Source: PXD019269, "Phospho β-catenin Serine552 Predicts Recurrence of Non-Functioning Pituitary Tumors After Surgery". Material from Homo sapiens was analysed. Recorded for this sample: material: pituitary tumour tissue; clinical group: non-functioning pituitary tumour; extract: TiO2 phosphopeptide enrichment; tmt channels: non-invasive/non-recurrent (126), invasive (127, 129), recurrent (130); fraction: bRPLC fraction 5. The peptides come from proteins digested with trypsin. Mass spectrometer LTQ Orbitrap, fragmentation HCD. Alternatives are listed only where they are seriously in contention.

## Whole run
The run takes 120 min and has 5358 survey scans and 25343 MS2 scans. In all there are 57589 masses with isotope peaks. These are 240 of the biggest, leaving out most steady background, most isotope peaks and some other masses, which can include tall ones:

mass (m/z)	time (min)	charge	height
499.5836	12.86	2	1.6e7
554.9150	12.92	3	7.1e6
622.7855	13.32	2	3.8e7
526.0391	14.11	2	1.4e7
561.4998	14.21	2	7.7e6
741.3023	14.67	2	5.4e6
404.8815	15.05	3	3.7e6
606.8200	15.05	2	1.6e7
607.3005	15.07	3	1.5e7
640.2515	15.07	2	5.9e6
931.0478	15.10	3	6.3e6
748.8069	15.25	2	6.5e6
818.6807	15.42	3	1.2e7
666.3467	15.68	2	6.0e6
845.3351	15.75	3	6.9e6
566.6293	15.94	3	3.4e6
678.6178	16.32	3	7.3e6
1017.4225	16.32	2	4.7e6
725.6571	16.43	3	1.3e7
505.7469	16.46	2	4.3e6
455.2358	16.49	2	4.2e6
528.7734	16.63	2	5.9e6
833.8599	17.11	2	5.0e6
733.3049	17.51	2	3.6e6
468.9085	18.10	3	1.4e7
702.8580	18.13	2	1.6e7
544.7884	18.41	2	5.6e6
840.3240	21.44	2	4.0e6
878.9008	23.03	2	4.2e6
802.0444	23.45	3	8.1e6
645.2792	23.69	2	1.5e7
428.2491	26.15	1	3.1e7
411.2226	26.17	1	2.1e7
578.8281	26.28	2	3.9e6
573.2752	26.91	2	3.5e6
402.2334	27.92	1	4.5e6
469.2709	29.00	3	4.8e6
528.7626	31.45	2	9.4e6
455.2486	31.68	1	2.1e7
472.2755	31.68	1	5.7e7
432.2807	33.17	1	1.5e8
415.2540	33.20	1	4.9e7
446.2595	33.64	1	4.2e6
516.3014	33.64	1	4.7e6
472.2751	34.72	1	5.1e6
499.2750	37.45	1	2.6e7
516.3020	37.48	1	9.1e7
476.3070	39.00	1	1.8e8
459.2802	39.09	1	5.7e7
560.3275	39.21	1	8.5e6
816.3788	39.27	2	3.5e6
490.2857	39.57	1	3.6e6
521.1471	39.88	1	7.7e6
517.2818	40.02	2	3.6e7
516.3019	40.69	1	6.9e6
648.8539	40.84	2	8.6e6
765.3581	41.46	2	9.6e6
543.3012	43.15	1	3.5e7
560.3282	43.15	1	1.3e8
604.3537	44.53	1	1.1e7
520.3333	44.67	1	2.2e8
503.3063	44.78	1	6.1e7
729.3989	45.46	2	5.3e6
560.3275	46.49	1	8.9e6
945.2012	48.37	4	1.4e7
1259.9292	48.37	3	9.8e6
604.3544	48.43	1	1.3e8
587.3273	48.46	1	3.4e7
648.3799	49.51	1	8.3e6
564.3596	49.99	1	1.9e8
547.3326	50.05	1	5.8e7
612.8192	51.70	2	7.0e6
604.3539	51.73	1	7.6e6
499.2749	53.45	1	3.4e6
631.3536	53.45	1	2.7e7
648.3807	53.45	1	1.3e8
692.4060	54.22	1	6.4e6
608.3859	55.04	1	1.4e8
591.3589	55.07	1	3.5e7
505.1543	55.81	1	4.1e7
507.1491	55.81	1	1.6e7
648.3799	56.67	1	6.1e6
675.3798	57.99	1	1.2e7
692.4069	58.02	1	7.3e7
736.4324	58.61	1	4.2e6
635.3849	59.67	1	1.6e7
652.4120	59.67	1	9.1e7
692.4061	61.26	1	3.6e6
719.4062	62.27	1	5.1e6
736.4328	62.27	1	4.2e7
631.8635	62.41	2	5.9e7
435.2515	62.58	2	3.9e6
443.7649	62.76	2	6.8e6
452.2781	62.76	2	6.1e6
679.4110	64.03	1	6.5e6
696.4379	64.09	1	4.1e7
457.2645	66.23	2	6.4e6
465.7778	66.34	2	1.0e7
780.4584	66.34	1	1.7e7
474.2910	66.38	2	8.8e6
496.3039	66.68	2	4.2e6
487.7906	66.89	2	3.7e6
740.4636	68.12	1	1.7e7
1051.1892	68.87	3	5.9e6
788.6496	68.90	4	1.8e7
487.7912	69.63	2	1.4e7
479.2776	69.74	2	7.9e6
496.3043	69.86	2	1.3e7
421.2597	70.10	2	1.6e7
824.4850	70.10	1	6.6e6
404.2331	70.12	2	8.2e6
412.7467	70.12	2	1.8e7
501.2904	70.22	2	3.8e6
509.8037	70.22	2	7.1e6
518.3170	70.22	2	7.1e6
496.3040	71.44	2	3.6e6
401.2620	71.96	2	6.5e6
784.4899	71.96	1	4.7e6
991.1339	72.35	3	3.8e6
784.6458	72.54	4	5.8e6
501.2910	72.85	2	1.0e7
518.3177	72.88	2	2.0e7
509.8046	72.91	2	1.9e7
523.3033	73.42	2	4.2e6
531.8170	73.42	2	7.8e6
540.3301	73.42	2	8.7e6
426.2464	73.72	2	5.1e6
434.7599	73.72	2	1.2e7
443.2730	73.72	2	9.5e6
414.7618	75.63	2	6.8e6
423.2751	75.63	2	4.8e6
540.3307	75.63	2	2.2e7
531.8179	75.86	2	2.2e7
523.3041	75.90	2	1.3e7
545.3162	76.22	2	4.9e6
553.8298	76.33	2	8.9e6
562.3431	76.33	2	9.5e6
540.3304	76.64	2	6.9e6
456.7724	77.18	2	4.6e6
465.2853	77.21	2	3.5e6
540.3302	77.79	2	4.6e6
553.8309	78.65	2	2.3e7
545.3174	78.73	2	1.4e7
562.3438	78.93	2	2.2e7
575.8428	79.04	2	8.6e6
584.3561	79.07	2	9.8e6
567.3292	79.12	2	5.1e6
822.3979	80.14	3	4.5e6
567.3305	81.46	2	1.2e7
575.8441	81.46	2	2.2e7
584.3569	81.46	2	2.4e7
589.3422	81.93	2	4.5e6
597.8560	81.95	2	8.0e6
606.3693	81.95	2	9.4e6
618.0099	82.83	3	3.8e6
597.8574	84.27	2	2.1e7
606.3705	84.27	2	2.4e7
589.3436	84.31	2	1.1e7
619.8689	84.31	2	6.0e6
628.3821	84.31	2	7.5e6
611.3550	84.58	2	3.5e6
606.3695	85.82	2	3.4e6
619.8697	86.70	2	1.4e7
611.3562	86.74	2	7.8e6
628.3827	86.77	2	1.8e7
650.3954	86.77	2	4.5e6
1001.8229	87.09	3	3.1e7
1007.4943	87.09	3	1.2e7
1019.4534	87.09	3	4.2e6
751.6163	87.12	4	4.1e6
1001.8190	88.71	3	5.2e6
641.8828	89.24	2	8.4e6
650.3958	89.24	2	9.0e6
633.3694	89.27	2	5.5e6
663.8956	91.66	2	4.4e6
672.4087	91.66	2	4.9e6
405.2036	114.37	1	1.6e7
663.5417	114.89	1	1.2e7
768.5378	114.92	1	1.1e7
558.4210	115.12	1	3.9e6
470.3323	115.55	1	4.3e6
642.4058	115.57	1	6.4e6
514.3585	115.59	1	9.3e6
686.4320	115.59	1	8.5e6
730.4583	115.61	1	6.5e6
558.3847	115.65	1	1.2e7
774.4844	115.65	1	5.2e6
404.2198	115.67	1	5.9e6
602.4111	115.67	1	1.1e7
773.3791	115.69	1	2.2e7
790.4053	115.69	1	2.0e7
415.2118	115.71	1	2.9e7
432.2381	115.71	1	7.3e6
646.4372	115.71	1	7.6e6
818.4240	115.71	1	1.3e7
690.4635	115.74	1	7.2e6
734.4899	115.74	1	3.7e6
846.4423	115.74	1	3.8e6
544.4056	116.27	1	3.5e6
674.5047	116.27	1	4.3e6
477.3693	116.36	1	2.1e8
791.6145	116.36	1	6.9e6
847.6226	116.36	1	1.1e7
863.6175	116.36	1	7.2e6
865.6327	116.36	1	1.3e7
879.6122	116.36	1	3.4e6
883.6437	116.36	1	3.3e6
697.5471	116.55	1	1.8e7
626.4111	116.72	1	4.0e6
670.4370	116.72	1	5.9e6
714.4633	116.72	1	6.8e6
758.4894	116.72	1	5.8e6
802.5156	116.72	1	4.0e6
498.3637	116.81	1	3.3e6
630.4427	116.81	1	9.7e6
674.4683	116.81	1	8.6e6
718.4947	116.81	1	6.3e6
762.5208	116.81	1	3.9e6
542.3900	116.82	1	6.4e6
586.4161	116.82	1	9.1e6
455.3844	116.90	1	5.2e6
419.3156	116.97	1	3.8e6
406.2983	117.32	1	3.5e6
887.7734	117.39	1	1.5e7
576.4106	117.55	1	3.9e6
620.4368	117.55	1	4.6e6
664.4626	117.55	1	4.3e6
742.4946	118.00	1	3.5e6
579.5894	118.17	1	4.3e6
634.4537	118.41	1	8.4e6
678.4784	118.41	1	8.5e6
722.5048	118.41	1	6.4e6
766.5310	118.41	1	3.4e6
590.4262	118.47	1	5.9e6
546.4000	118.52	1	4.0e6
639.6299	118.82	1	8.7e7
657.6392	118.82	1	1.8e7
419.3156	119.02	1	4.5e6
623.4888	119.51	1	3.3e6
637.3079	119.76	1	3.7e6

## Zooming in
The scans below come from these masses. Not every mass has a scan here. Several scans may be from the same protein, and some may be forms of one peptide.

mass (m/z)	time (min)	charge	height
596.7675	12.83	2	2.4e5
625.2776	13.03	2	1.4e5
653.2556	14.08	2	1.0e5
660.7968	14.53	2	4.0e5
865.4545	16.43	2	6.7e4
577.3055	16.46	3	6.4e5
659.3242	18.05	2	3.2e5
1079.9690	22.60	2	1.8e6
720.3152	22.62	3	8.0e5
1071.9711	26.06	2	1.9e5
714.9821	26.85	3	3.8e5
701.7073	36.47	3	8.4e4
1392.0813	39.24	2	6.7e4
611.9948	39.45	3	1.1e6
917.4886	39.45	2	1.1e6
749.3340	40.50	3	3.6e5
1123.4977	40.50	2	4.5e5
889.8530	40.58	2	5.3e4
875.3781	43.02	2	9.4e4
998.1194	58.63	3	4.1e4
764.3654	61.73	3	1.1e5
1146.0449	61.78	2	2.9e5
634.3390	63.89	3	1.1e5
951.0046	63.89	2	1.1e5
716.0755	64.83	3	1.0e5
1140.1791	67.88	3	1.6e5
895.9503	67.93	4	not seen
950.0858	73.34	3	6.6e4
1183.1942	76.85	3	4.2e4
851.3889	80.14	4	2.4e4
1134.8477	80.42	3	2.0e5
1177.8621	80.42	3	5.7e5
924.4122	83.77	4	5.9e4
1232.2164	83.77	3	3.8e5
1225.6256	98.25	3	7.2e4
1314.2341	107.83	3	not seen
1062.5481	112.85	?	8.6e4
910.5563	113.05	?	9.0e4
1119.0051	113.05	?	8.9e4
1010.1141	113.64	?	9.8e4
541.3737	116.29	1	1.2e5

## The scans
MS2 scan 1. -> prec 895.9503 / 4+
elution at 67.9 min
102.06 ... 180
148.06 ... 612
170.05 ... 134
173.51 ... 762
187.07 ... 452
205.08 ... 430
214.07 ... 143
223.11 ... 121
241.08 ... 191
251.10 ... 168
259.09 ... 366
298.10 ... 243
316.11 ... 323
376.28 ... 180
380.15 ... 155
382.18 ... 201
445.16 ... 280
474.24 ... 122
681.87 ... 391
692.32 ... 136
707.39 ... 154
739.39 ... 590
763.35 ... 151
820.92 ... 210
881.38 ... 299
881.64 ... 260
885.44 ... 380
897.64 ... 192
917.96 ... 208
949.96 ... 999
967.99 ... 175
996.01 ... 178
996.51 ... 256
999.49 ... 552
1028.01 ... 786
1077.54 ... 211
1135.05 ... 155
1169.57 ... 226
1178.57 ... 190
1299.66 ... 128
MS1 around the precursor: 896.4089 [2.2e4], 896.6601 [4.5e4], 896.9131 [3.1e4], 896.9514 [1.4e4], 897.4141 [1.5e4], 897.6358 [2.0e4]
First choice: unidentified

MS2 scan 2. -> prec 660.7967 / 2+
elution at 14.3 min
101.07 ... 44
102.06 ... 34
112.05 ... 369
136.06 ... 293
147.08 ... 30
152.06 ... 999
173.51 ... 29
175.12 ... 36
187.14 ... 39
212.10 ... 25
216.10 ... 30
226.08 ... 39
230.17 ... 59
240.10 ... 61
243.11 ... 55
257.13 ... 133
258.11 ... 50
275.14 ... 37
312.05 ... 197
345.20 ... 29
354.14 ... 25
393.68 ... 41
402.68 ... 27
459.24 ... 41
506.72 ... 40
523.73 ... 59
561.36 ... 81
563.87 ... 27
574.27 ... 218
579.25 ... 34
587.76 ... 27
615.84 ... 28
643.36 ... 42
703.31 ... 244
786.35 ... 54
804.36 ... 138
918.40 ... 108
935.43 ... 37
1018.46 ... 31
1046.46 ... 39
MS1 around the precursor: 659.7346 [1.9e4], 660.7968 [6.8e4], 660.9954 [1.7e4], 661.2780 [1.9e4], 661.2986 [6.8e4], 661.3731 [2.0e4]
First choice: [TMT6plex]-DNDETNQQGA (99%)
Annotated peaks:
ion	m/z
b4	703.31
b3	574.27
b5	804.36
y3-H2O	257.13
b6	918.40
intact tag	230.17
b5-H2O	786.35
y3-NH3	258.11
Q immonium	101.07
b2	459.24
b7	1046.46
y3	275.14
E immonium	102.06
a7	1018.46
y2	147.08
b1	345.20

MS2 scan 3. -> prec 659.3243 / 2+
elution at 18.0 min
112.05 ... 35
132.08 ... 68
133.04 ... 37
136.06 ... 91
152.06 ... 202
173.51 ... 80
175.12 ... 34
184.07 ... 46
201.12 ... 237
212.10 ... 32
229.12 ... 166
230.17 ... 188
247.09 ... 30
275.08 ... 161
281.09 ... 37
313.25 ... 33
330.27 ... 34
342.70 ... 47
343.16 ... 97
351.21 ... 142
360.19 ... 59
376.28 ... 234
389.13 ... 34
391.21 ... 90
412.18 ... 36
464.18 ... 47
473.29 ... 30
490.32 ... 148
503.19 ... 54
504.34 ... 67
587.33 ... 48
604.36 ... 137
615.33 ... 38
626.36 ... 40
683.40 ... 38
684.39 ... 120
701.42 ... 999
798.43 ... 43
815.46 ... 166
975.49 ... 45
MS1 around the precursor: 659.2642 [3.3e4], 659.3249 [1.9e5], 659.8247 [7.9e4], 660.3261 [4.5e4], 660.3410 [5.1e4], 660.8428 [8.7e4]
First choice: DLNC[Carbamidomethyl]NPNNK[TMT6plex] (99%)
Annotated peaks:
ion	m/z
y4	701.42
a2	201.12
y1	376.28
intact tag	230.17
y5	815.46
b2	229.12
internal NC[Carbamidomethyl]	275.08
y2	490.32
y4++	351.21
y3	604.36
y4-NH3	684.39
b3	343.16
b4	503.19
y3-NH3	587.33
y4-NH3++	342.70
y6	975.49
y5-NH3	798.43
y4-H2O	683.40
C(cam) immonium	133.04
internal NC[Carbamidomethyl]N	389.13
internal NP	212.10
y2-NH3	473.29
internal NC[Carbamidomethyl]-CO	247.09

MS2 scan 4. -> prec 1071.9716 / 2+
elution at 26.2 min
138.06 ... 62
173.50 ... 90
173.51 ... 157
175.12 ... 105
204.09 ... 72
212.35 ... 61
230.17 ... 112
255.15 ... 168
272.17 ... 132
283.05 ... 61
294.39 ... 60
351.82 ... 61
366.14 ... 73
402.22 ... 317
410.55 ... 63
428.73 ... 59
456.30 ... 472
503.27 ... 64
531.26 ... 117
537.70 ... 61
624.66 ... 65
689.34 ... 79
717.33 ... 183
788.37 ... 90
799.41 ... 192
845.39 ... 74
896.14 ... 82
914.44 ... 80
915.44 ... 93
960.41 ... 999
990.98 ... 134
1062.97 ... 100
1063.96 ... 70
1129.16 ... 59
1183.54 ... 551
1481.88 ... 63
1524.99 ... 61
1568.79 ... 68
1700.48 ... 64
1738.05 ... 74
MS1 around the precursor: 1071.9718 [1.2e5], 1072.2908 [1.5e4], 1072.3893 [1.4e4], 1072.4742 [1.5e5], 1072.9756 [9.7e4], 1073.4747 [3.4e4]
First choice: [TMT6plex]-GDEGEAGDPGDDNNDIAPR (99%)
Annotated peaks:
ion	m/z
b8	960.41
y11	1183.54
y4	456.30
b2	402.22
y7	799.41
b5	717.33
y2-NH3	255.15
y2	272.17
b3	531.26
intact tag	230.17
y1	175.12
parent-H2O++	1062.97
y8 13C	915.44
b6	788.37
y8	914.44
a5	689.34
b7	845.39
a3	503.27

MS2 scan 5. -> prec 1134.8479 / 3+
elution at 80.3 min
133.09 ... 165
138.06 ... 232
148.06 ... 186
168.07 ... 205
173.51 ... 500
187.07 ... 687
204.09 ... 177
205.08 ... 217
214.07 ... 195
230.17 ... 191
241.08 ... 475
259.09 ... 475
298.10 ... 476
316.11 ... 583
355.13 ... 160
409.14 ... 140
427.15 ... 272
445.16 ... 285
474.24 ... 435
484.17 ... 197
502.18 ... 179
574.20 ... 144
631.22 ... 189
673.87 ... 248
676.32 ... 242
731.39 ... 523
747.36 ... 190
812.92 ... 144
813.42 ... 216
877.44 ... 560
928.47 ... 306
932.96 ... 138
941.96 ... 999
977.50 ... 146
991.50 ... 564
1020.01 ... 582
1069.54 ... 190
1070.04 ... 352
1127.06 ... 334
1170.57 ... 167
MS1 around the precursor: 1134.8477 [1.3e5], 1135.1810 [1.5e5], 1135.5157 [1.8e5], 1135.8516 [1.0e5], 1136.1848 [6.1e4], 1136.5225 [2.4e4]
First choice: [TMT6plex]-EDMAALEK[TMT6plex]DYEEVGVDSVEGEGEEEGE (99%)
Annotated peaks:
ion	m/z
b12++	941.96
y2-H2O	187.07
y3-H2O	316.11
b14++	1020.01
b13++	991.50
b11++	877.44
b9++	731.39
internal EE-H2O	241.08
internal EE	259.09
b2	474.24
b15++ 13C	1070.04
b16++	1127.06
y4-H2O	445.16
b8++	673.87
b4	676.32
y2	205.08
b10++ 13C	813.42
intact tag	230.17
b15++	1069.54
b5	747.36
y6-H2O	631.22
y1	148.06
b17++	1170.57
b10++	812.92
y5-H2O	574.20
b12-H2O++	932.96

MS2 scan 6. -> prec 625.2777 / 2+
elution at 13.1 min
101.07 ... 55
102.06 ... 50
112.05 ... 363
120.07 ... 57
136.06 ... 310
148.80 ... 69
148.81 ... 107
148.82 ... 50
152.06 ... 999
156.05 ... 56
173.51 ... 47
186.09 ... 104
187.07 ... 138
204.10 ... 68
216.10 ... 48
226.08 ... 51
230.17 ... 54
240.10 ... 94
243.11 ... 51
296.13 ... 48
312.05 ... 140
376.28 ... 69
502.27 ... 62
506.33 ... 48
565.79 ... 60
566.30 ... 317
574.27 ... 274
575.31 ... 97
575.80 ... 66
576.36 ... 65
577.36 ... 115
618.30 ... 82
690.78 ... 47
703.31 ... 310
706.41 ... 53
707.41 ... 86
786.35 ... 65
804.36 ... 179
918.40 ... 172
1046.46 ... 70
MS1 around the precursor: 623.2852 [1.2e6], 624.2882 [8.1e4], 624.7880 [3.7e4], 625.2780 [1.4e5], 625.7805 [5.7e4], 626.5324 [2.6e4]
Compared with scan 2, the neutral mass is about 71.04 Da lighter. Recurring here: scan 2's b3, b4, b5, b6 and b7. Shifted by that mass: that scan's y3 to 204.10 (y2 here).
First choice: [TMT6plex]-DNDETNQQG (99%)
Annotated peaks:
ion	m/z
b4	703.31
b3	574.27
b5	804.36
b6	918.40
y2-NH3	187.07
y2-H2O	186.09
b7	1046.46
y2	204.10
b5-H2O	786.35
Q immonium	101.07
intact tag	230.17
E immonium	102.06

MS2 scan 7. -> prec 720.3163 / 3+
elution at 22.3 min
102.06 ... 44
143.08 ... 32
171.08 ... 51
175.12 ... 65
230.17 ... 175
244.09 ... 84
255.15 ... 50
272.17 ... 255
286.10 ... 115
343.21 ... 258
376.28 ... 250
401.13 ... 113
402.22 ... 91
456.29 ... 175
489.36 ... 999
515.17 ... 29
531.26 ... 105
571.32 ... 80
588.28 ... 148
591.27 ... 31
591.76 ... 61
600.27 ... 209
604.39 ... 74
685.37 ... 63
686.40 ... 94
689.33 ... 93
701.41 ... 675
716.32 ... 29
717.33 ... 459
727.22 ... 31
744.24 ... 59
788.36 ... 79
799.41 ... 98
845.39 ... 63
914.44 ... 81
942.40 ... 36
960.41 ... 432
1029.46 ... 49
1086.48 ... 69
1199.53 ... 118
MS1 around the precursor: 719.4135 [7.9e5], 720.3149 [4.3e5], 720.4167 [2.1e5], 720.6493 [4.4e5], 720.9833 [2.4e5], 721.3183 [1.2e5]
Against scan 4, this peptide measures about 16.00 Da heavier. Recurring here: that scan's b6, b7, b8, y1, y2, y4, y7 and y8. Moved by the same mass: that scan's y11 to 1199.53.
First choice: [TMT6plex]-GDEGEAGDP[Oxidation]GDDNNDIAPR (90%)
Annotated peaks:
ion	m/z
b5	717.33
b8	960.41
y3	343.21
y2	272.17
y11++	600.27
intact tag	230.17
y4	456.29
b4	588.28
y11	1199.53
internal GDP[Oxidation]	286.10
internal DP[Oxidation]GD	401.13
b3	531.26
y7	799.41
a5	689.33
b2	402.22
internal AGD	244.09
y8	914.44
y5	571.32
b6	788.36
y10	1086.48
y1	175.12
b7	845.39
y6	685.37
y11-NH3++	591.76
internal P[Oxidation]G	171.08
y2-NH3	255.15
y9	1029.46
E immonium	102.06
b8-H2O	942.40
internal P[Oxidation]G-CO	143.08
y11-H2O++	591.27
internal P[Oxidation]GDDN	515.17

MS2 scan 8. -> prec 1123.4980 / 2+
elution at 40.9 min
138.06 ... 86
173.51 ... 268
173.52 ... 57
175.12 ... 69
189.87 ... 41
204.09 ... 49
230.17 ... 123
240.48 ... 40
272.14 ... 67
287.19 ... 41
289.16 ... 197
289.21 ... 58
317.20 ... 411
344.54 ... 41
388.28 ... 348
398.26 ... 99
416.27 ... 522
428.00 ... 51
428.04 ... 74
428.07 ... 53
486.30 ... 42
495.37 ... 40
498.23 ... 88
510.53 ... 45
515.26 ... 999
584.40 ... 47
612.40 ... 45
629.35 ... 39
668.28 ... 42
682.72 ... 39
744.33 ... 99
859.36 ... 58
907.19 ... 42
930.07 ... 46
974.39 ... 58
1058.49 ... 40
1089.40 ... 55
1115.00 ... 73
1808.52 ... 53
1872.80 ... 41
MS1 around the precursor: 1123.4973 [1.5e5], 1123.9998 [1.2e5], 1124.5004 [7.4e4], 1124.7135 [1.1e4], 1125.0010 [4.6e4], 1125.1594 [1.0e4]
First choice: [TMT6plex]-SVPVTVDDDDDDNDPENR (99%)
Annotated peaks:
ion	m/z
y4	515.26
b2	416.27
b1	317.20
a2	388.28
y2	289.16
intact tag	230.17
b2-H2O	398.26
y6	744.33
y4-NH3	498.23
parent-NH3++	1115.00
y1	175.12
y2-NH3	272.14
y7	859.36
a1	289.21
y8	974.39
a4	584.40
b4	612.40

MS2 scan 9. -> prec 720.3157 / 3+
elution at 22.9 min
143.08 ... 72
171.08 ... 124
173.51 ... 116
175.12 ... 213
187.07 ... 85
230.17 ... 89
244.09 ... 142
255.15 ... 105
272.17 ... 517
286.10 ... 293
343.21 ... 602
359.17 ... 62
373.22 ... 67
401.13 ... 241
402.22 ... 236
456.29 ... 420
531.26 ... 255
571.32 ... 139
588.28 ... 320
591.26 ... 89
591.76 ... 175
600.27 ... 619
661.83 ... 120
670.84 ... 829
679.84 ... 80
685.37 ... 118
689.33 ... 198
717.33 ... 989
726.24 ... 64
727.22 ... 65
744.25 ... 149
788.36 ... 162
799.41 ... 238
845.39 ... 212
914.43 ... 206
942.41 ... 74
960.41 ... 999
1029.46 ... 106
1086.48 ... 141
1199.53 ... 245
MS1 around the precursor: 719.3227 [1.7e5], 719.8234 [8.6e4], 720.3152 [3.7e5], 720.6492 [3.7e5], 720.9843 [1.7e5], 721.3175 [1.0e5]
The same precursor as scan 7. Shared peaks include scan 7's y5, y6, y7, y8, y9, y10, y11 and y11++.
First choice: [TMT6plex]-GDEGEAGDP[Oxidation]GDDNNDIAPR (90%)
Annotated peaks:
ion	m/z
b8	960.41
b5	717.33
y11++	600.27
y3	343.21
y2	272.17
y4	456.29
b4	588.28
internal GDP[Oxidation]	286.10
b3	531.26
y11	1199.53
internal DP[Oxidation]GD	401.13
y7	799.41
b2	402.22
y1	175.12
b7	845.39
y8	914.43
a5	689.33
y11-NH3++	591.76
b6	788.36
internal AGD	244.09
y10	1086.48
y5	571.32
internal P[Oxidation]G	171.08
y6	685.37
y9	1029.46
y2-NH3	255.15
intact tag	230.17
y11-H2O++	591.26
internal EG	187.07
b8-H2O	942.41
internal P[Oxidation]G-CO	143.08

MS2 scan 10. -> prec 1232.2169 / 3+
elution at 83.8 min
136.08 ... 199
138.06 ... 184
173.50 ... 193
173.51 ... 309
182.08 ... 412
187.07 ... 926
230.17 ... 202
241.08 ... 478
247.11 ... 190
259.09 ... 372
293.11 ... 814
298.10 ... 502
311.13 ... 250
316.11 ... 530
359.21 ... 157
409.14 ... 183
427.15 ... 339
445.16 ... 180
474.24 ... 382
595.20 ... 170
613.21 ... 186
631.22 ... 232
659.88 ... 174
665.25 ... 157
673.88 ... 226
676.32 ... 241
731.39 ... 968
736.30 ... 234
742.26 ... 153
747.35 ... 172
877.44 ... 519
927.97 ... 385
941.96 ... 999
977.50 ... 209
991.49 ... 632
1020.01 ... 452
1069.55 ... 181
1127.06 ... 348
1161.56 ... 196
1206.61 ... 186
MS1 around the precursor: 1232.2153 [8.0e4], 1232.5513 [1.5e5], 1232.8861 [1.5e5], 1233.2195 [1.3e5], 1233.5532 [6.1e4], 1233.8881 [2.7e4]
Compared with scan 5, the neutral mass is about 292.11 Da heavier. Recurring here: that scan's b8++, b9++, b11++, b12++, b13++, b14++, b15++ and b16++.
First choice: [TMT6plex]-EDMAALEK[TMT6plex]DYEEVGVDSVEGEGEEEGEEY (99%)
Annotated peaks:
ion	m/z
b12++	941.96
b9++	731.39
internal EG	187.07
y2-H2O	293.11
b13++	991.49
internal EGE	316.11
b11++	877.44
internal EGE-H2O	298.10
internal EE-H2O	241.08
b14++	1020.01
y1	182.08
b2	474.24
internal EE	259.09
b16++	1127.06
y2	311.13
b4	676.32
b8++	673.88
intact tag	230.17
Y immonium	136.08
b17-H2O++	1161.56
b15++	1069.55
internal EGEE	445.16
b5	747.35
b1	359.21

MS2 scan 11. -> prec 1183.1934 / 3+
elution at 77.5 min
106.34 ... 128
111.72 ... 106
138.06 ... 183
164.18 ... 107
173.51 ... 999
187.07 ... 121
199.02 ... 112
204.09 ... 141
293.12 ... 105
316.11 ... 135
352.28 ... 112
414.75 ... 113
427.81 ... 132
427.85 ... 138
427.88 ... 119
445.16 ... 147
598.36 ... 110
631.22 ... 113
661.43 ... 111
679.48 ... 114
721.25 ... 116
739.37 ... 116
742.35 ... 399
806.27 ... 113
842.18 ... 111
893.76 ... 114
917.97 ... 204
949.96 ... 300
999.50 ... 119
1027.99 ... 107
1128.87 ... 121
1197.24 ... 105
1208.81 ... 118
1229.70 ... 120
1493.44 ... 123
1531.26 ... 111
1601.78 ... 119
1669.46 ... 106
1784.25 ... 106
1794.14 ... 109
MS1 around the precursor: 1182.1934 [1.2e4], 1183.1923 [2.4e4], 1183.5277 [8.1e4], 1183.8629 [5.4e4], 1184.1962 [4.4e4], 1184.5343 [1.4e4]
First choice: [TMT6plex]-EDM[Oxidation]AALEK[TMT6plex]DYEEVGVDSVEGEGEEEGEE (60%)
Annotated peaks:
ion	m/z
b12++	949.96
y4-H2O	445.16
y3-H2O	316.11
b13++	999.50
b9++	739.37
y6	721.25
b14++	1027.99

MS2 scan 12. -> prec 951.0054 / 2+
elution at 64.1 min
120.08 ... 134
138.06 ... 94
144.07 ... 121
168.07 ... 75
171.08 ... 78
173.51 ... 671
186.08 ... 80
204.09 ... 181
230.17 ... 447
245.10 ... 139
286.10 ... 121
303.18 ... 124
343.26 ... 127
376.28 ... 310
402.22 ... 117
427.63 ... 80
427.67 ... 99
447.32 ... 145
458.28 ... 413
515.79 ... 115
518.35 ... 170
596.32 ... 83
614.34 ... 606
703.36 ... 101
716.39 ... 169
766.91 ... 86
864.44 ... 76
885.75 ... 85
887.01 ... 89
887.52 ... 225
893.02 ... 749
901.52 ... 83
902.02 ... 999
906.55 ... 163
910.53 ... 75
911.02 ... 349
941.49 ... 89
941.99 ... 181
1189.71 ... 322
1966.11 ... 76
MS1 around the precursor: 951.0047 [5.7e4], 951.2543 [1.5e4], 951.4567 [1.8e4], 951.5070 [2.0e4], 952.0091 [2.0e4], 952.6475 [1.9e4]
First choice: [TMT6plex]-LDSS[Phospho]PSVSSTLAAK[TMT6plex] (90%); [TMT6plex]-LDS[Phospho]SPSVSSTLAAK[TMT6plex] (10%)
Annotated peaks (best match):
ion	m/z
parent-H3PO4++	902.02
b4-H3PO4	614.34
intact tag	230.17
b2	458.28
y10	1189.71
y1	376.28
parent-H2O++	941.99
y3	518.35
y7	906.55
y2	447.32
b1	343.26

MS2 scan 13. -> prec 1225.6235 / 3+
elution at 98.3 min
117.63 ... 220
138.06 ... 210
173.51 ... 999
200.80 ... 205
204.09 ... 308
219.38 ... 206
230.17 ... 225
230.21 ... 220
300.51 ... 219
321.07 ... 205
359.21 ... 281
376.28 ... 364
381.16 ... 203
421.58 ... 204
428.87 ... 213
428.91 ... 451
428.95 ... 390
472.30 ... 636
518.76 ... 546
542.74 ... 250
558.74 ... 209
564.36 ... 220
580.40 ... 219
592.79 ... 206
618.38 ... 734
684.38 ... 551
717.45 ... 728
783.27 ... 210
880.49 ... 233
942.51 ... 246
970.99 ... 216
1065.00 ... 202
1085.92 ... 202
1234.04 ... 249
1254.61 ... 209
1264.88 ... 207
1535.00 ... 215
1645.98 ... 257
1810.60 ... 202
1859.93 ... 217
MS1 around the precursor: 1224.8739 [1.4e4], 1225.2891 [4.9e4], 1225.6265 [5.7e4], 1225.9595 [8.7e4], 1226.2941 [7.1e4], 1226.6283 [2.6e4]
First choice: [TMT6plex]-EIPDPDSAELLC[Carbamidomethyl]C[Carbamidomethyl]TFQPVNNNLTVVGNAK[TMT6plex] with an M+1 precursor (50%)
Annotated peaks:
ion	m/z
y4	618.38
y5	717.45
b2	472.30
b4	684.38
y1	376.28
b1	359.21
intact tag	230.17

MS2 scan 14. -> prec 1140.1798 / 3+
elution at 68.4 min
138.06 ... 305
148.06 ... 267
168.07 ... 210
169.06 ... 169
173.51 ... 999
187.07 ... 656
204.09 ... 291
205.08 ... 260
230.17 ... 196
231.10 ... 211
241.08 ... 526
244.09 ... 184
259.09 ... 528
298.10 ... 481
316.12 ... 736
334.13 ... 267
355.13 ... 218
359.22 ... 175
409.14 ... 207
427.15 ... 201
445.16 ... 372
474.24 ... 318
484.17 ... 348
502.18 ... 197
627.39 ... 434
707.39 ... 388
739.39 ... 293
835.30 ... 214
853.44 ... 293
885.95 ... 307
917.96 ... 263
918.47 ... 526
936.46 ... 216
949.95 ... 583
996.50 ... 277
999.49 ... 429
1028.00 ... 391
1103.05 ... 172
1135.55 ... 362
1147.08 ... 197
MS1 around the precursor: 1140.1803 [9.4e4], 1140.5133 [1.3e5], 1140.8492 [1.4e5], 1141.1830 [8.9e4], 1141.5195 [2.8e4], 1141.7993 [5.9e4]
Against scan 5, the neutral mass is about 16.00 Da heavier. Shared peaks include that scan's b2, y1 and y2. Moved by the same mass, divided by the ion's charge: scan 5's b9++ to 739.39, b12++ to 949.95, b13++ to 999.49, b14++ to 1028.00.
First choice: [TMT6plex]-EDM[Oxidation]AALEK[TMT6plex]DYEEVGVDSVEGEGEEEGE (90%)
Annotated peaks:
ion	m/z
y3-H2O	316.12
y2-H2O	187.07
b12++	949.95
b13++	999.49
b14++	1028.00
y4-H2O	445.16
b2	474.24
b9++	739.39
y1	148.06
y3	334.13
y2	205.08
y8	835.30
intact tag	230.17
internal GEG	244.09
b1	359.22

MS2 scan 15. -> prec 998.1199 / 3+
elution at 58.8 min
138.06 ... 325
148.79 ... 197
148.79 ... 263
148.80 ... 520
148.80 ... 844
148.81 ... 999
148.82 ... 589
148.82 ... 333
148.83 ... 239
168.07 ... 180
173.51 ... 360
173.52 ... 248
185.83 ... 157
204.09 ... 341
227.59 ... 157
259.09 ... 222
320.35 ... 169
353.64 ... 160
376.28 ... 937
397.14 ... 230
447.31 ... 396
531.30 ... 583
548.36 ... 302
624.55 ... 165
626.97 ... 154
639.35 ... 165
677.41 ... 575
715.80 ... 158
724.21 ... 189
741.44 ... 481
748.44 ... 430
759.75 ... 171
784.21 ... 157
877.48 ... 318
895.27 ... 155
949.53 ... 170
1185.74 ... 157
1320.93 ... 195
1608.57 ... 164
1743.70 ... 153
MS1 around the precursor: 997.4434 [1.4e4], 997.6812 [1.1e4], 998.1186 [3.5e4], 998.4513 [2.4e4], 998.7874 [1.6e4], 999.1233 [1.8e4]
First choice: [TMT6plex]-VSDPIS[Phospho]TSESSEEEEEAEAETAK[TMT6plex] (45%); [TMT6plex]-VSDPIST[Phospho]SESSEEEEEAEAETAK[TMT6plex] (20%); [TMT6plex]-VSDPISTS[Phospho]ESSEEEEEAEAETAK[TMT6plex] (15%)
Annotated peaks (best match):
ion	m/z
y1	376.28
b3	531.30
y4	677.41
b5	741.44
y5	748.44
y2	447.31
y6	877.48
y3	548.36

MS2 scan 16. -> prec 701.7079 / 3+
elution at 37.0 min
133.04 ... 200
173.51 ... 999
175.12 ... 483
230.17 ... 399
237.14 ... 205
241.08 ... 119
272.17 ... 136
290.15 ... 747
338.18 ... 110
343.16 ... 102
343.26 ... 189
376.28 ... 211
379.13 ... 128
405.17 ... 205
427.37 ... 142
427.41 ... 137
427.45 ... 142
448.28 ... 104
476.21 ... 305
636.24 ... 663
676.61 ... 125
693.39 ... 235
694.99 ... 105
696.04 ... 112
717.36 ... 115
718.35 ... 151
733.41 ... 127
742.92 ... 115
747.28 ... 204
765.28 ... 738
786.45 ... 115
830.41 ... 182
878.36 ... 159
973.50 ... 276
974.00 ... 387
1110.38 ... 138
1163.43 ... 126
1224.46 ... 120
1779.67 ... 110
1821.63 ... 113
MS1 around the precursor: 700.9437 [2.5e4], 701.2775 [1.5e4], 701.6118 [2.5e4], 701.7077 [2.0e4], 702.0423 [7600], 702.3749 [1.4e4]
First choice: [TMT6plex]-LTPEEK[TMT6plex]NDVSENNR (99%)
Annotated peaks:
ion	m/z
y1	175.12
intact tag	230.17
b8++	693.39
b1	343.26
y12++	830.41
y6	718.35
y10++	717.36
b10++	786.45
b9++	742.92
parent-NH3+++	696.04

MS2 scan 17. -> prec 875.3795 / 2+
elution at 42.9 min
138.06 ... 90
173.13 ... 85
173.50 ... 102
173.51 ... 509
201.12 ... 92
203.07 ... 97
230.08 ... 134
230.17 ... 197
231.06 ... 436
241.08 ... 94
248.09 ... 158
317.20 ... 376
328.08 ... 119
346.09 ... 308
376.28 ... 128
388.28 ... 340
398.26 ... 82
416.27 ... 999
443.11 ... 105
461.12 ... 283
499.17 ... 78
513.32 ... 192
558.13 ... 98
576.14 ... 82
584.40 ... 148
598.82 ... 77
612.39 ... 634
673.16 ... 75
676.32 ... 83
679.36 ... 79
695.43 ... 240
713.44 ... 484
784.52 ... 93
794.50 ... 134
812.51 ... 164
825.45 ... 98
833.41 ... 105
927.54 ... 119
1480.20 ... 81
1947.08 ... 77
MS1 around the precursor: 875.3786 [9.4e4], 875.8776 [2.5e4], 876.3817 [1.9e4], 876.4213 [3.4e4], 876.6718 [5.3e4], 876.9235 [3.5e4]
Against scan 8, the neutral mass is about 496.24 Da lighter. Recurring here: that scan's b1, b2 and b4. Shifted by that mass: scan 8's y6 to 248.09 (y2 here).
First choice: [TMT6plex]-SVPVTVDDDDDDND (99%)
Annotated peaks:
ion	m/z
b2	416.27
b4	612.39
b5	713.44
y2-NH3	231.06
b1	317.20
a2	388.28
y3-NH3	346.09
y4-NH3	461.12
b5-H2O	695.43
intact tag	230.17
b3	513.32
b6	812.51
y2	248.09
a4	584.40
y2-H2O	230.08
b6-H2O	794.50
b7	927.54
a6	784.52
internal VT	201.12
internal VT-CO	173.13
b2-H2O	398.26
y5-NH3	576.14

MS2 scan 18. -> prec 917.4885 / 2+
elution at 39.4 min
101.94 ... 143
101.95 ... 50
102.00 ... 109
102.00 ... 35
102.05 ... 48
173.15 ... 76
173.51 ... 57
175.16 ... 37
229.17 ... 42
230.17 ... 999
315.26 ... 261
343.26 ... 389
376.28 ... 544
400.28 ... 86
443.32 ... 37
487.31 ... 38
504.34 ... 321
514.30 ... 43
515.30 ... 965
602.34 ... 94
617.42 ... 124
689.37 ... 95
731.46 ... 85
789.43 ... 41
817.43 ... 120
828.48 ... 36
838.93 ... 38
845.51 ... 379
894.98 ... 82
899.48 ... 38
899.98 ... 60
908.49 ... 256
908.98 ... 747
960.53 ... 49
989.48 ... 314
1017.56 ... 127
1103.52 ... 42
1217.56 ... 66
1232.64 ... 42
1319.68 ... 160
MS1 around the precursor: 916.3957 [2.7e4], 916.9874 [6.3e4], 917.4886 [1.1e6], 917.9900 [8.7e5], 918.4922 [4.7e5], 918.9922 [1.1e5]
First choice: [TMT6plex]-IGDSSQGDNNLQK[TMT6plex] (99%)
Annotated peaks:
ion	m/z
intact tag	230.17
b3	515.30
parent-NH3++	908.98
y1	376.28
b1	343.26
y5	845.51
y2	504.34
b8	989.48
a1	315.26
parent-H2O++	908.49
y10	1319.68
y7	1017.56
y3	617.42
b6	817.43
b5	689.37
b4	602.34
b2	400.28
y4	731.46
b10	1217.56
y6	960.53
b9	1103.52
y9	1232.64
a6	789.43
a3	487.31
y5-NH3	828.48

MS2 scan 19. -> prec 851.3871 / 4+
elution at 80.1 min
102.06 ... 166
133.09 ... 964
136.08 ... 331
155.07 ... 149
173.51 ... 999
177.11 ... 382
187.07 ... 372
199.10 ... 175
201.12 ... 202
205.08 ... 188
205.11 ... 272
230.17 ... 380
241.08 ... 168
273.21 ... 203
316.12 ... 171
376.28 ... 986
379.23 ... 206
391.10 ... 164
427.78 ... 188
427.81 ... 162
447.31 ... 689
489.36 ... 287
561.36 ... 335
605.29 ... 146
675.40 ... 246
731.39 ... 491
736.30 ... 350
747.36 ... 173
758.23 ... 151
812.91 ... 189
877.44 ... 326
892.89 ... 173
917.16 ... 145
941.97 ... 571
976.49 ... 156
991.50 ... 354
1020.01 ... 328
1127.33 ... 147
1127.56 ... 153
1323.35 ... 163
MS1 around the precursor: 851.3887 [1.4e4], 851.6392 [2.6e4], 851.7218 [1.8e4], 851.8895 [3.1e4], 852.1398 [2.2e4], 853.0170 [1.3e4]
Same neutral mass as scan 5, at another charge and at about the same time. Recurring here: that scan's b5, b9++, b10++, b11++, b12++, b13++, b14++ and y2.
First choice: [TMT6plex]-EDMAALEK[TMT6plex]DYEEVGVDSVEGEGEEEGE (90%)
Annotated peaks:
ion	m/z
b12++	941.97
b9++	731.39
intact tag	230.17
y2-H2O	187.07
b13++	991.50
Y immonium	136.08
b14++	1020.01
b11++	877.44
b10++	812.91
y2	205.08
b5	747.36
y3-H2O	316.12
E immonium	102.06
b3	605.29

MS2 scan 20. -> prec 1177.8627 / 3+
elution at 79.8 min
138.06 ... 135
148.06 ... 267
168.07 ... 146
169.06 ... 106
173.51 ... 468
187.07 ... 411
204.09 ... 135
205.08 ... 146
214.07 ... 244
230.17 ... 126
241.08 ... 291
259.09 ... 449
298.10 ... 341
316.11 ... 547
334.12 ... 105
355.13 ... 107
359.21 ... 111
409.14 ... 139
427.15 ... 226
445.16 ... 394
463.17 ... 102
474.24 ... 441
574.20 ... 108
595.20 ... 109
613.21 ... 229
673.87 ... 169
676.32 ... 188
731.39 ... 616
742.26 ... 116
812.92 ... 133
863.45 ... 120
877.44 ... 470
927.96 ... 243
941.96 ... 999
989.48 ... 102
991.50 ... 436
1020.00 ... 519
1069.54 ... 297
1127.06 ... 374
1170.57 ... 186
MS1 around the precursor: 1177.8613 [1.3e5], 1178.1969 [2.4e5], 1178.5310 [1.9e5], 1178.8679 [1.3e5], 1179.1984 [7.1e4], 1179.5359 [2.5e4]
Relative to scan 5, the neutral mass is about 129.04 Da heavier. The two peak together, so the shorter may have broken off the longer in the ion source. Recurring here: that scan's b11++, b12++, b13++, b14++, b15++, b16++, b17++ and y1. Moved by the same mass: scan 5's y2 to 334.12 (y3 here).
First choice: [TMT6plex]-EDMAALEK[TMT6plex]DYEEVGVDSVEGEGEEEGEE (99%)
Annotated peaks:
ion	m/z
b12++	941.96
b9++	731.39
y3-H2O	316.11
b14++	1020.00
b11++	877.44
y2-H2O	259.09
b2	474.24
b13++	991.50
internal EG	187.07
y4-H2O	445.16
b16++	1127.06
b15++	1069.54
y1	148.06
b4	676.32
b17++	1170.57
b8++	673.87
b10++	812.92
intact tag	230.17
b1	359.21
y5-H2O	574.20
internal EG-H2O	169.06
y3	334.12
b7	989.48
y4	463.17

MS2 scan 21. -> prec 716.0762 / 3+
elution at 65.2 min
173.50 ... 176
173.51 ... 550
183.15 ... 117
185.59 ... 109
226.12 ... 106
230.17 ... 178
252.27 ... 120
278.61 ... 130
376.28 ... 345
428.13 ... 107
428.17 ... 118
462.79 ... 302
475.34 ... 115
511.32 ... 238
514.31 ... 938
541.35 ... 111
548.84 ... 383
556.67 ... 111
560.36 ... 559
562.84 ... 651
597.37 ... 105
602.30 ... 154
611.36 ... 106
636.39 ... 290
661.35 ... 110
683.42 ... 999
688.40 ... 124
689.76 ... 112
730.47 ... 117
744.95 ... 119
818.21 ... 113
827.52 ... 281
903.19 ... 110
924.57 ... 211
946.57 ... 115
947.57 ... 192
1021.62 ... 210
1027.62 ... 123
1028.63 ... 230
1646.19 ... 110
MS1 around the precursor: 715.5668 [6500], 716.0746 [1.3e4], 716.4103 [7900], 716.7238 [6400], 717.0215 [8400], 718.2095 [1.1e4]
First choice: [TMT6plex]-EK[TMT6plex]ELS[Phospho]PPPGLPSK[TMT6plex] (99%)
Annotated peaks:
ion	m/z
parent-H3PO4+++	683.42
b5-H3PO4++	514.31
b6-H3PO4++	562.84
y3	560.36
y1	376.28
y7++	462.79
y6	827.52
y8++	511.32
y7	924.57
intact tag	230.17
b9-H3PO4++	688.40
b5-H3PO4	1027.62
b10-H3PO4++	744.95
y5	730.47
b7-H3PO4++	611.36

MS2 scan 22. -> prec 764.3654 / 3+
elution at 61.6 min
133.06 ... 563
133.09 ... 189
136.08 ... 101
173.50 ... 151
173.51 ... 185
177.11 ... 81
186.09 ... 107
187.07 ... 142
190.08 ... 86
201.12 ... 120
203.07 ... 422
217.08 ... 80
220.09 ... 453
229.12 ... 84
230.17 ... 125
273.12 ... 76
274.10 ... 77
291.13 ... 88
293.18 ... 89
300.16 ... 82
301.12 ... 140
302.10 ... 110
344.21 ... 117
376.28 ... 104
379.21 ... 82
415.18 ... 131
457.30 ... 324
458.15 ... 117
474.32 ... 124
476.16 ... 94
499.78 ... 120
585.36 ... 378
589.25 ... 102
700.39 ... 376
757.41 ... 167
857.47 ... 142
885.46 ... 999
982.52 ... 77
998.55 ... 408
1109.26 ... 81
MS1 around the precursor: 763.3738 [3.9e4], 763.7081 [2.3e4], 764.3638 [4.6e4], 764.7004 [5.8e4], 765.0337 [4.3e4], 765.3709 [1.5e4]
First choice: [TMT6plex]-NLQDGQISDTGDLGEDIASN (99%)
Annotated peaks:
ion	m/z
b6	885.46
y1	133.06
y2	220.09
y2-NH3	203.07
b7	998.55
b3	585.36
b4	700.39
b2	457.30
b5	757.41
internal GE	187.07
a6	857.47
internal QDG	301.12
internal DLGE	415.18
intact tag	230.17
internal IS	201.12
b1	344.21
internal GED	302.10
internal GQ	186.09
y3	291.13
internal DL	229.12
internal LGE	300.16
internal DT	217.08
y3-NH3	274.10
y3-H2O	273.12

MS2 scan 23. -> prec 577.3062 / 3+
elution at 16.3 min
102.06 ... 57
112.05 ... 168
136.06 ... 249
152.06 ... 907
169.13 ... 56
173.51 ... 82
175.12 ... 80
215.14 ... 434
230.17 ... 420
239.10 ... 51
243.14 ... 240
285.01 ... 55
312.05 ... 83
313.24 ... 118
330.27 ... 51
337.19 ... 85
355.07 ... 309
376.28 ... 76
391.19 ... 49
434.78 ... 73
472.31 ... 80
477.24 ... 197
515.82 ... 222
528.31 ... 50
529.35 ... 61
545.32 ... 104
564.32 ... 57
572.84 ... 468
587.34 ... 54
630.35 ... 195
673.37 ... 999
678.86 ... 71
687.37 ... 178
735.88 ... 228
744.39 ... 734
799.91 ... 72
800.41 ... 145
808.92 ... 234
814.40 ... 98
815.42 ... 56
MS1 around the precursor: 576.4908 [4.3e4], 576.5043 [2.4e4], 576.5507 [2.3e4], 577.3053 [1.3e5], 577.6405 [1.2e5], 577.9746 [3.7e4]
First choice: LENNDNK[TMT6plex]PVTNSR (99%)
Annotated peaks:
ion	m/z
y6	673.37
y11++	744.39
y8++	572.84
a2	215.14
intact tag	230.17
b2	243.14
y12++	808.92
y11-NH3++	735.88
y7++	515.82
y4	477.24
y9++	630.35
y10++	687.37
y12-NH3++	800.41
y6++	337.19
internal NK[TMT6plex]	472.31
y1	175.12
y12-H2O++	799.91
y10-NH3++	678.86
y8-NH3++	564.32
E immonium	102.06
internal DNK[TMT6plex]	587.34

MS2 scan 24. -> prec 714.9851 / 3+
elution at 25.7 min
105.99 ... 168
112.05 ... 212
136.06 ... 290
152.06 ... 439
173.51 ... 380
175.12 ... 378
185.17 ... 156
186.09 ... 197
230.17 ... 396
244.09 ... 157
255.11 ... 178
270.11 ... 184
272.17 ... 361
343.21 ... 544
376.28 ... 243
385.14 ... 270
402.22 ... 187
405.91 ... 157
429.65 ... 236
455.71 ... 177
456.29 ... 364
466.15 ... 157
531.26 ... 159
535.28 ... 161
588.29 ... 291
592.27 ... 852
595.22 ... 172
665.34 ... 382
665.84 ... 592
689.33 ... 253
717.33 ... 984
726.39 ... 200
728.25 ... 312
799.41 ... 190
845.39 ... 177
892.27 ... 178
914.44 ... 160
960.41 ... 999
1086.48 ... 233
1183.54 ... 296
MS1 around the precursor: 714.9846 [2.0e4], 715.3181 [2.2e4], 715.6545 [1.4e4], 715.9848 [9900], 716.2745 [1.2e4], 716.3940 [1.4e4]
Same neutral mass as scan 4, at another charge and at about the same time. Recurring here: scan 4's b7, b8, y1, y2, y4, y7, y8 and y11.
First choice: [TMT6plex]-GDEGEAGDPGDDNNDIAPR (99%)
Annotated peaks:
ion	m/z
b8	960.41
b5	717.33
y11++	592.27
y3	343.21
intact tag	230.17
y1	175.12
y4	456.29
y2	272.17
y11	1183.54
b4	588.29
internal DPGD	385.14
a5	689.33
y10	1086.48
y7	799.41
b2	402.22
internal GDP	270.11
b7	845.39
y8	914.44
b3	531.26
internal AGD	244.09

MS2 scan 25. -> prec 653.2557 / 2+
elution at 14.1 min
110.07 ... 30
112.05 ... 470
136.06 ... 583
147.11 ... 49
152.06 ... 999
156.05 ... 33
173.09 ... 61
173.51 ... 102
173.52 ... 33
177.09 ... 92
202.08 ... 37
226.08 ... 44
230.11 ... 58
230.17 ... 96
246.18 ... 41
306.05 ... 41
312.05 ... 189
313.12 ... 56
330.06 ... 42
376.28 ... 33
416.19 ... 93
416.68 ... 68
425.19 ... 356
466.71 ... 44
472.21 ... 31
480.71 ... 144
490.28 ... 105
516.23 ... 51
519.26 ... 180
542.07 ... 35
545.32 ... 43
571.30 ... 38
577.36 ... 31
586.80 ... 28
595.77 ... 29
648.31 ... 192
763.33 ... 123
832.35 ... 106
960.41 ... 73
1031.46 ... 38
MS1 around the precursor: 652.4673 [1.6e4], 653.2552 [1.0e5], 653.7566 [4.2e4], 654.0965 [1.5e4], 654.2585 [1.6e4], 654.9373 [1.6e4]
First choice: [TMT6plex]-SSDEDS[Phospho]QATG (99%)
Annotated peaks:
ion	m/z
b4	648.31
b3	519.26
b5	763.33
b6-H3PO4	832.35
intact tag	230.17
y2	177.09
b7-H3PO4	960.41
y3-H2O	230.11
b8-H3PO4	1031.46

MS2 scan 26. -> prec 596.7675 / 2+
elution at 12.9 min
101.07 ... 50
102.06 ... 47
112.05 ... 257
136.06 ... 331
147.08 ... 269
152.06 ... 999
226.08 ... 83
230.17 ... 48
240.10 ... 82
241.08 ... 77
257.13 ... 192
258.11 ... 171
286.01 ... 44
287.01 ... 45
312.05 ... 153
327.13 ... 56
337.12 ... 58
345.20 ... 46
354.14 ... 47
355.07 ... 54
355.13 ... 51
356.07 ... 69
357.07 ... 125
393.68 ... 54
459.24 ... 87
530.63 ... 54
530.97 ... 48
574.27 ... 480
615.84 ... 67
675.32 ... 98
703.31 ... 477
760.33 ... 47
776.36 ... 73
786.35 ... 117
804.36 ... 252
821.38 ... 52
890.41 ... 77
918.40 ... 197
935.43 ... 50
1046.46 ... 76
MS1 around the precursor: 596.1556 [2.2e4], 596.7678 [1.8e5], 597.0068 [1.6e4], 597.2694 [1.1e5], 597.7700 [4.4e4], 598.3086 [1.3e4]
Relative to scan 6, this peptide measures about 57.02 Da lighter. The peaks in common include scan 6's b3, b4, b5, b6 and b7. Shifted by that mass: that scan's y2 to 147.08 (y1 here).
First choice: [TMT6plex]-DNDETNQQ (99%)
Annotated peaks:
ion	m/z
b3	574.27
b4	703.31
y1	147.08
b5	804.36
b6	918.40
y2-H2O	257.13
y2-NH3	258.11
b5-H2O	786.35
a4	675.32
b2	459.24
a6	890.41
b7	1046.46
a5	776.36
Q immonium	101.07
intact tag	230.17
E immonium	102.06
b1	345.20

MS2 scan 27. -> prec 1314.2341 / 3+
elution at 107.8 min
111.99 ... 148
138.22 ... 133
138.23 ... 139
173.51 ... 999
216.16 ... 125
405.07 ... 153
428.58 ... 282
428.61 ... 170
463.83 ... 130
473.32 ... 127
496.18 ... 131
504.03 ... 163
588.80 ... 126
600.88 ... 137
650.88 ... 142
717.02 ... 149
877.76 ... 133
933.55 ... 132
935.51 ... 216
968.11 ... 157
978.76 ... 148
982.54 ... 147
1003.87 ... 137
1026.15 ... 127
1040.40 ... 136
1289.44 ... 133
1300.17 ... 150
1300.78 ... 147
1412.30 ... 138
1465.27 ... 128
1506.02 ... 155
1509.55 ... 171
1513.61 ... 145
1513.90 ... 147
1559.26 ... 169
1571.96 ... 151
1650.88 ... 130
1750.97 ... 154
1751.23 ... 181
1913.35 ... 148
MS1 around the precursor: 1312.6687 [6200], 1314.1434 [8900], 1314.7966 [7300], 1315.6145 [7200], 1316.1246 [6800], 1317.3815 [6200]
First choice: no confident match

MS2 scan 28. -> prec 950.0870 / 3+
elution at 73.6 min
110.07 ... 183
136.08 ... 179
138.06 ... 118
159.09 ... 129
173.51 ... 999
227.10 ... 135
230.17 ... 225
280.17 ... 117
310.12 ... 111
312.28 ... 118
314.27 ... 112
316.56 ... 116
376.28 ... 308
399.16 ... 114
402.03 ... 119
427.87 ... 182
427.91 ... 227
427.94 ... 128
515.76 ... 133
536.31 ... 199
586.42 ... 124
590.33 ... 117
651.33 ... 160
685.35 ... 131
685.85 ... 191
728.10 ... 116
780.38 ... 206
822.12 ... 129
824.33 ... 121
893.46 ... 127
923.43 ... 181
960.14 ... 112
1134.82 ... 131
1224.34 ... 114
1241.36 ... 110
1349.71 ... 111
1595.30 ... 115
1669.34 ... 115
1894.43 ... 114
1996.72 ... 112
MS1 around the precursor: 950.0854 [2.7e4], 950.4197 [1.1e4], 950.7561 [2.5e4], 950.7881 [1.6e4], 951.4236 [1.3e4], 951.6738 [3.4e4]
First choice: [TMT6plex]-GY[Phospho]TSDDDTWEPEIHLEDC[Carbamidomethyl]K[TMT6plex] (35%); [TMT6plex]-GYTS[Phospho]DDDTWEPEIHLEDC[Carbamidomethyl]K[TMT6plex] (30%); [TMT6plex]-GYT[Phospho]SDDDTWEPEIHLEDC[Carbamidomethyl]K[TMT6plex] (15%); [TMT6plex]-GYTSDDDT[Phospho]WEPEIHLEDC[Carbamidomethyl]K[TMT6plex] (5%)
Annotated peaks (best match):
ion	m/z
y1	376.28
intact tag	230.17
y4	780.38
y2	536.31
y9++ 13C	685.85
H immonium	110.07
Y immonium	136.08
y3	651.33
y6++	515.76
y9++	685.35
W immonium	159.09
y5	893.46
internal PEIHL	590.33

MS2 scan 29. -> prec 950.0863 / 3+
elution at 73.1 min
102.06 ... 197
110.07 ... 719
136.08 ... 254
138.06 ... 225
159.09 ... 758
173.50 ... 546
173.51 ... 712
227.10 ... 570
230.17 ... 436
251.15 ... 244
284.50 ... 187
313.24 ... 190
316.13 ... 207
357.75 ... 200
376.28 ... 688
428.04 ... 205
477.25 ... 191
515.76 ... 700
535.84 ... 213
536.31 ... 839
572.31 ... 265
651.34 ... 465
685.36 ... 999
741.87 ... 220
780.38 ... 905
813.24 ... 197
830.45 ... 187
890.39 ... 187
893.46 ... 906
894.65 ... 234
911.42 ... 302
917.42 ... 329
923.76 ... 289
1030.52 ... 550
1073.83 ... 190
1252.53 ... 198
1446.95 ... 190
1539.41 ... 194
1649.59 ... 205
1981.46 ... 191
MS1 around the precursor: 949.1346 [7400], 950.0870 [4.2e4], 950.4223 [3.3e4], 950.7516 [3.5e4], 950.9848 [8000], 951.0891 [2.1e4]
First choice: [TMT6plex]-GYTS[Phospho]DDDTWEPEIHLEDC[Carbamidomethyl]K[TMT6plex] (60%); [TMT6plex]-GYT[Phospho]SDDDTWEPEIHLEDC[Carbamidomethyl]K[TMT6plex] (30%)
Annotated peaks (best match):
ion	m/z
y9++	685.36
y5	893.46
y4	780.38
y2	536.31
W immonium	159.09
H immonium	110.07
y6++	515.76
y1	376.28
internal EP	227.10
y6	1030.52
y3	651.34
intact tag	230.17
parent-H3PO4+++	917.42
y7++	572.31
Y immonium	136.08
internal IH	251.15
internal WE	316.13
b9-H3PO4	1252.53
E immonium	102.06
internal PEIH	477.25

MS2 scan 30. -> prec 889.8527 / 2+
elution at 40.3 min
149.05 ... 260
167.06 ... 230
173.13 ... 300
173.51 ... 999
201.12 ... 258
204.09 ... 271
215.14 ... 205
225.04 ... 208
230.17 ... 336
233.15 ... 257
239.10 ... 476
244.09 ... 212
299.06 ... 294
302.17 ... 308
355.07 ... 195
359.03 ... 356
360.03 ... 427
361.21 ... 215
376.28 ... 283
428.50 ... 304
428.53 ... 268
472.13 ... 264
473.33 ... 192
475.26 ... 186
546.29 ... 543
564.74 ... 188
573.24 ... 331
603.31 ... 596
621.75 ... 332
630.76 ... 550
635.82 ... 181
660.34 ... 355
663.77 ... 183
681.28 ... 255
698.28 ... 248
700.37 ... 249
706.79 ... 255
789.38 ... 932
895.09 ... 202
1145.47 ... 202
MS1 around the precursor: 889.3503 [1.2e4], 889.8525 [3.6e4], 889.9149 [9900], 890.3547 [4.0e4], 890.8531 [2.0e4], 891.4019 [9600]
First choice: [TMT6plex]-MGGAGGEGS[Phospho]DDDTSLT (99%)
Annotated peaks:
ion	m/z
b7	789.38
b5	603.31
b4	546.29
b6	660.34
intact tag	230.17
y3-H2O	302.17
y2	233.15
b1	361.21
internal GGE	244.09
y2-H2O	215.14
b11-H3PO4	1145.47
b3	475.26

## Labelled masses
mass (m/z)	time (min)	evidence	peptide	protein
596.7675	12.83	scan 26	[TMT6plex]-DNDETNQQ	USP39
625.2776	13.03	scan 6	[TMT6plex]-DNDETNQQG	USP39
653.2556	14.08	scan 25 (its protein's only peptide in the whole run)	[TMT6plex]-SSDEDS[Phospho]QATG	SLC23A2 (rests on one peptide)
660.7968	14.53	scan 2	[TMT6plex]-DNDETNQQGA	USP39
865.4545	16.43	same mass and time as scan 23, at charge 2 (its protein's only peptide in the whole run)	LENNDNK[TMT6plex]PVTNSR	YTHDF1 (or a close relative) (rests on one peptide)
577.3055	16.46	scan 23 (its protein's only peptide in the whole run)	LENNDNK[TMT6plex]PVTNSR	YTHDF1 (or a close relative) (rests on one peptide)
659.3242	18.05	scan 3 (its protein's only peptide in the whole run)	DLNC[Carbamidomethyl]NPNNK[TMT6plex]	TBC1D4 (rests on one peptide)
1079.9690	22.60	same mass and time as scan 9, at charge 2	[TMT6plex]-GDEGEAGDP[Oxidation]GDDNNDIAPR	COL6A1
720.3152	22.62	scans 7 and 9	[TMT6plex]-GDEGEAGDP[Oxidation]GDDNNDIAPR	COL6A1
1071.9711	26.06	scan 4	[TMT6plex]-GDEGEAGDPGDDNNDIAPR	COL6A1
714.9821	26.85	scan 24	[TMT6plex]-GDEGEAGDPGDDNNDIAPR	COL6A1
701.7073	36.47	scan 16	[TMT6plex]-LTPEEK[TMT6plex]NDVSENNR	MPHOSPH8
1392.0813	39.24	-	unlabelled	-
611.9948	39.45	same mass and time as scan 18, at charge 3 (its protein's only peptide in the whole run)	[TMT6plex]-IGDSSQGDNNLQK[TMT6plex]	UBE3A (rests on one peptide)
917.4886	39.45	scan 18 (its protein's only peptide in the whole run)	[TMT6plex]-IGDSSQGDNNLQK[TMT6plex]	UBE3A (rests on one peptide)
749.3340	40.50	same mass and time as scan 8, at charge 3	[TMT6plex]-SVPVTVDDDDDDNDPENR	ATRX
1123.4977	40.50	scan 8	[TMT6plex]-SVPVTVDDDDDDNDPENR	ATRX
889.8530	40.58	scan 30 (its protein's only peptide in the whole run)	[TMT6plex]-MGGAGGEGS[Phospho]DDDTSLT	STARD10 (rests on one peptide)
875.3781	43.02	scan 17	[TMT6plex]-SVPVTVDDDDDDND	ATRX
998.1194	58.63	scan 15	[TMT6plex]-VSDPIS[Phospho]TSESSEEEEEAEAETAK[TMT6plex] (only a guess)	TCOF1, if the peptide is right
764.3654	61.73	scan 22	[TMT6plex]-NLQDGQISDTGDLGEDIASN	KIF21A
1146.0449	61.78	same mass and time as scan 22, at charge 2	[TMT6plex]-NLQDGQISDTGDLGEDIASN	KIF21A
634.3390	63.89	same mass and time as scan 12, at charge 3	[TMT6plex]-LDSS[Phospho]PSVSSTLAAK[TMT6plex] (site uncertain)	TCOF1
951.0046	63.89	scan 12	[TMT6plex]-LDSS[Phospho]PSVSSTLAAK[TMT6plex] (site uncertain)	TCOF1
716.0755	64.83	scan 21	[TMT6plex]-EK[TMT6plex]ELS[Phospho]PPPGLPSK[TMT6plex]	KIF21A
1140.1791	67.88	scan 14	[TMT6plex]-EDM[Oxidation]AALEK[TMT6plex]DYEEVGVDSVEGEGEEEGE	TUBA1A (or a close relative)
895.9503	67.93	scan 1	unlabelled	-
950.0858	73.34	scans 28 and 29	[TMT6plex]-GYTS[Phospho]DDDTWEPEIHLEDC[Carbamidomethyl]K[TMT6plex] (site uncertain)	MPHOSPH8
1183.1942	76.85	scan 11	[TMT6plex]-EDM[Oxidation]AALEK[TMT6plex]DYEEVGVDSVEGEGEEEGEE (uncertain)	TUBA1A (or a close relative), if the peptide is right
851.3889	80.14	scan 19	[TMT6plex]-EDMAALEK[TMT6plex]DYEEVGVDSVEGEGEEEGE	TUBA1A (or a close relative)
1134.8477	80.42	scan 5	[TMT6plex]-EDMAALEK[TMT6plex]DYEEVGVDSVEGEGEEEGE	TUBA1A (or a close relative)
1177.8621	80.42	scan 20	[TMT6plex]-EDMAALEK[TMT6plex]DYEEVGVDSVEGEGEEEGEE	TUBA1A (or a close relative)
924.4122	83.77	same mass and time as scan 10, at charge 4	[TMT6plex]-EDMAALEK[TMT6plex]DYEEVGVDSVEGEGEEEGEEY	TUBA1A (or a close relative)
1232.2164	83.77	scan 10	[TMT6plex]-EDMAALEK[TMT6plex]DYEEVGVDSVEGEGEEEGEEY	TUBA1A (or a close relative)
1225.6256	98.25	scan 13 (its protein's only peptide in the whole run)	[TMT6plex]-EIPDPDSAELLC[Carbamidomethyl]C[Carbamidomethyl]TFQPVNNNLTVVGNAK[TMT6plex] with an M+1 precursor (only a guess)	WDR13, if the peptide is right (rests on one peptide)
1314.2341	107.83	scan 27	unlabelled	-
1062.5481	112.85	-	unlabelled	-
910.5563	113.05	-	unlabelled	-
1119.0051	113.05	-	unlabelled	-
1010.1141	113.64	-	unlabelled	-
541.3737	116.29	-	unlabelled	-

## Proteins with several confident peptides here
- Scans 2, 6 and 26: 3 peptides of Ubiquitin carboxyl-terminal hydrolase 39 (USP39, Q53GS9). These scans cover residues 556-565 of its 565 residues.
- Scans 5, 10, 14, 19 and 20: 3 peptides of Tubulin alpha-1A chain (TUBA1A, Q71U36). These scans cover residues 423-451 of its 451 residues. Each could also come from a close relative. Scan 11 may belong here too.
- Scans 8 and 17: 2 peptides of Transcriptional regulator ATRX (ATRX, P46100). These scans cover residues 1253-1270 of its 2492 residues.
- Scans 16, 28 and 29: 2 peptides of M-phase phosphoprotein 8 (MPHOSPH8, Q99549). These scans cover residues 82-100 and 453-466 of its 860 residues.
- Scans 21 and 22: 2 peptides of Kinesin-like protein KIF21A (KIF21A, Q7Z4S6). These scans cover residues 1208-1220 and 1655-1674 of its 1674 residues.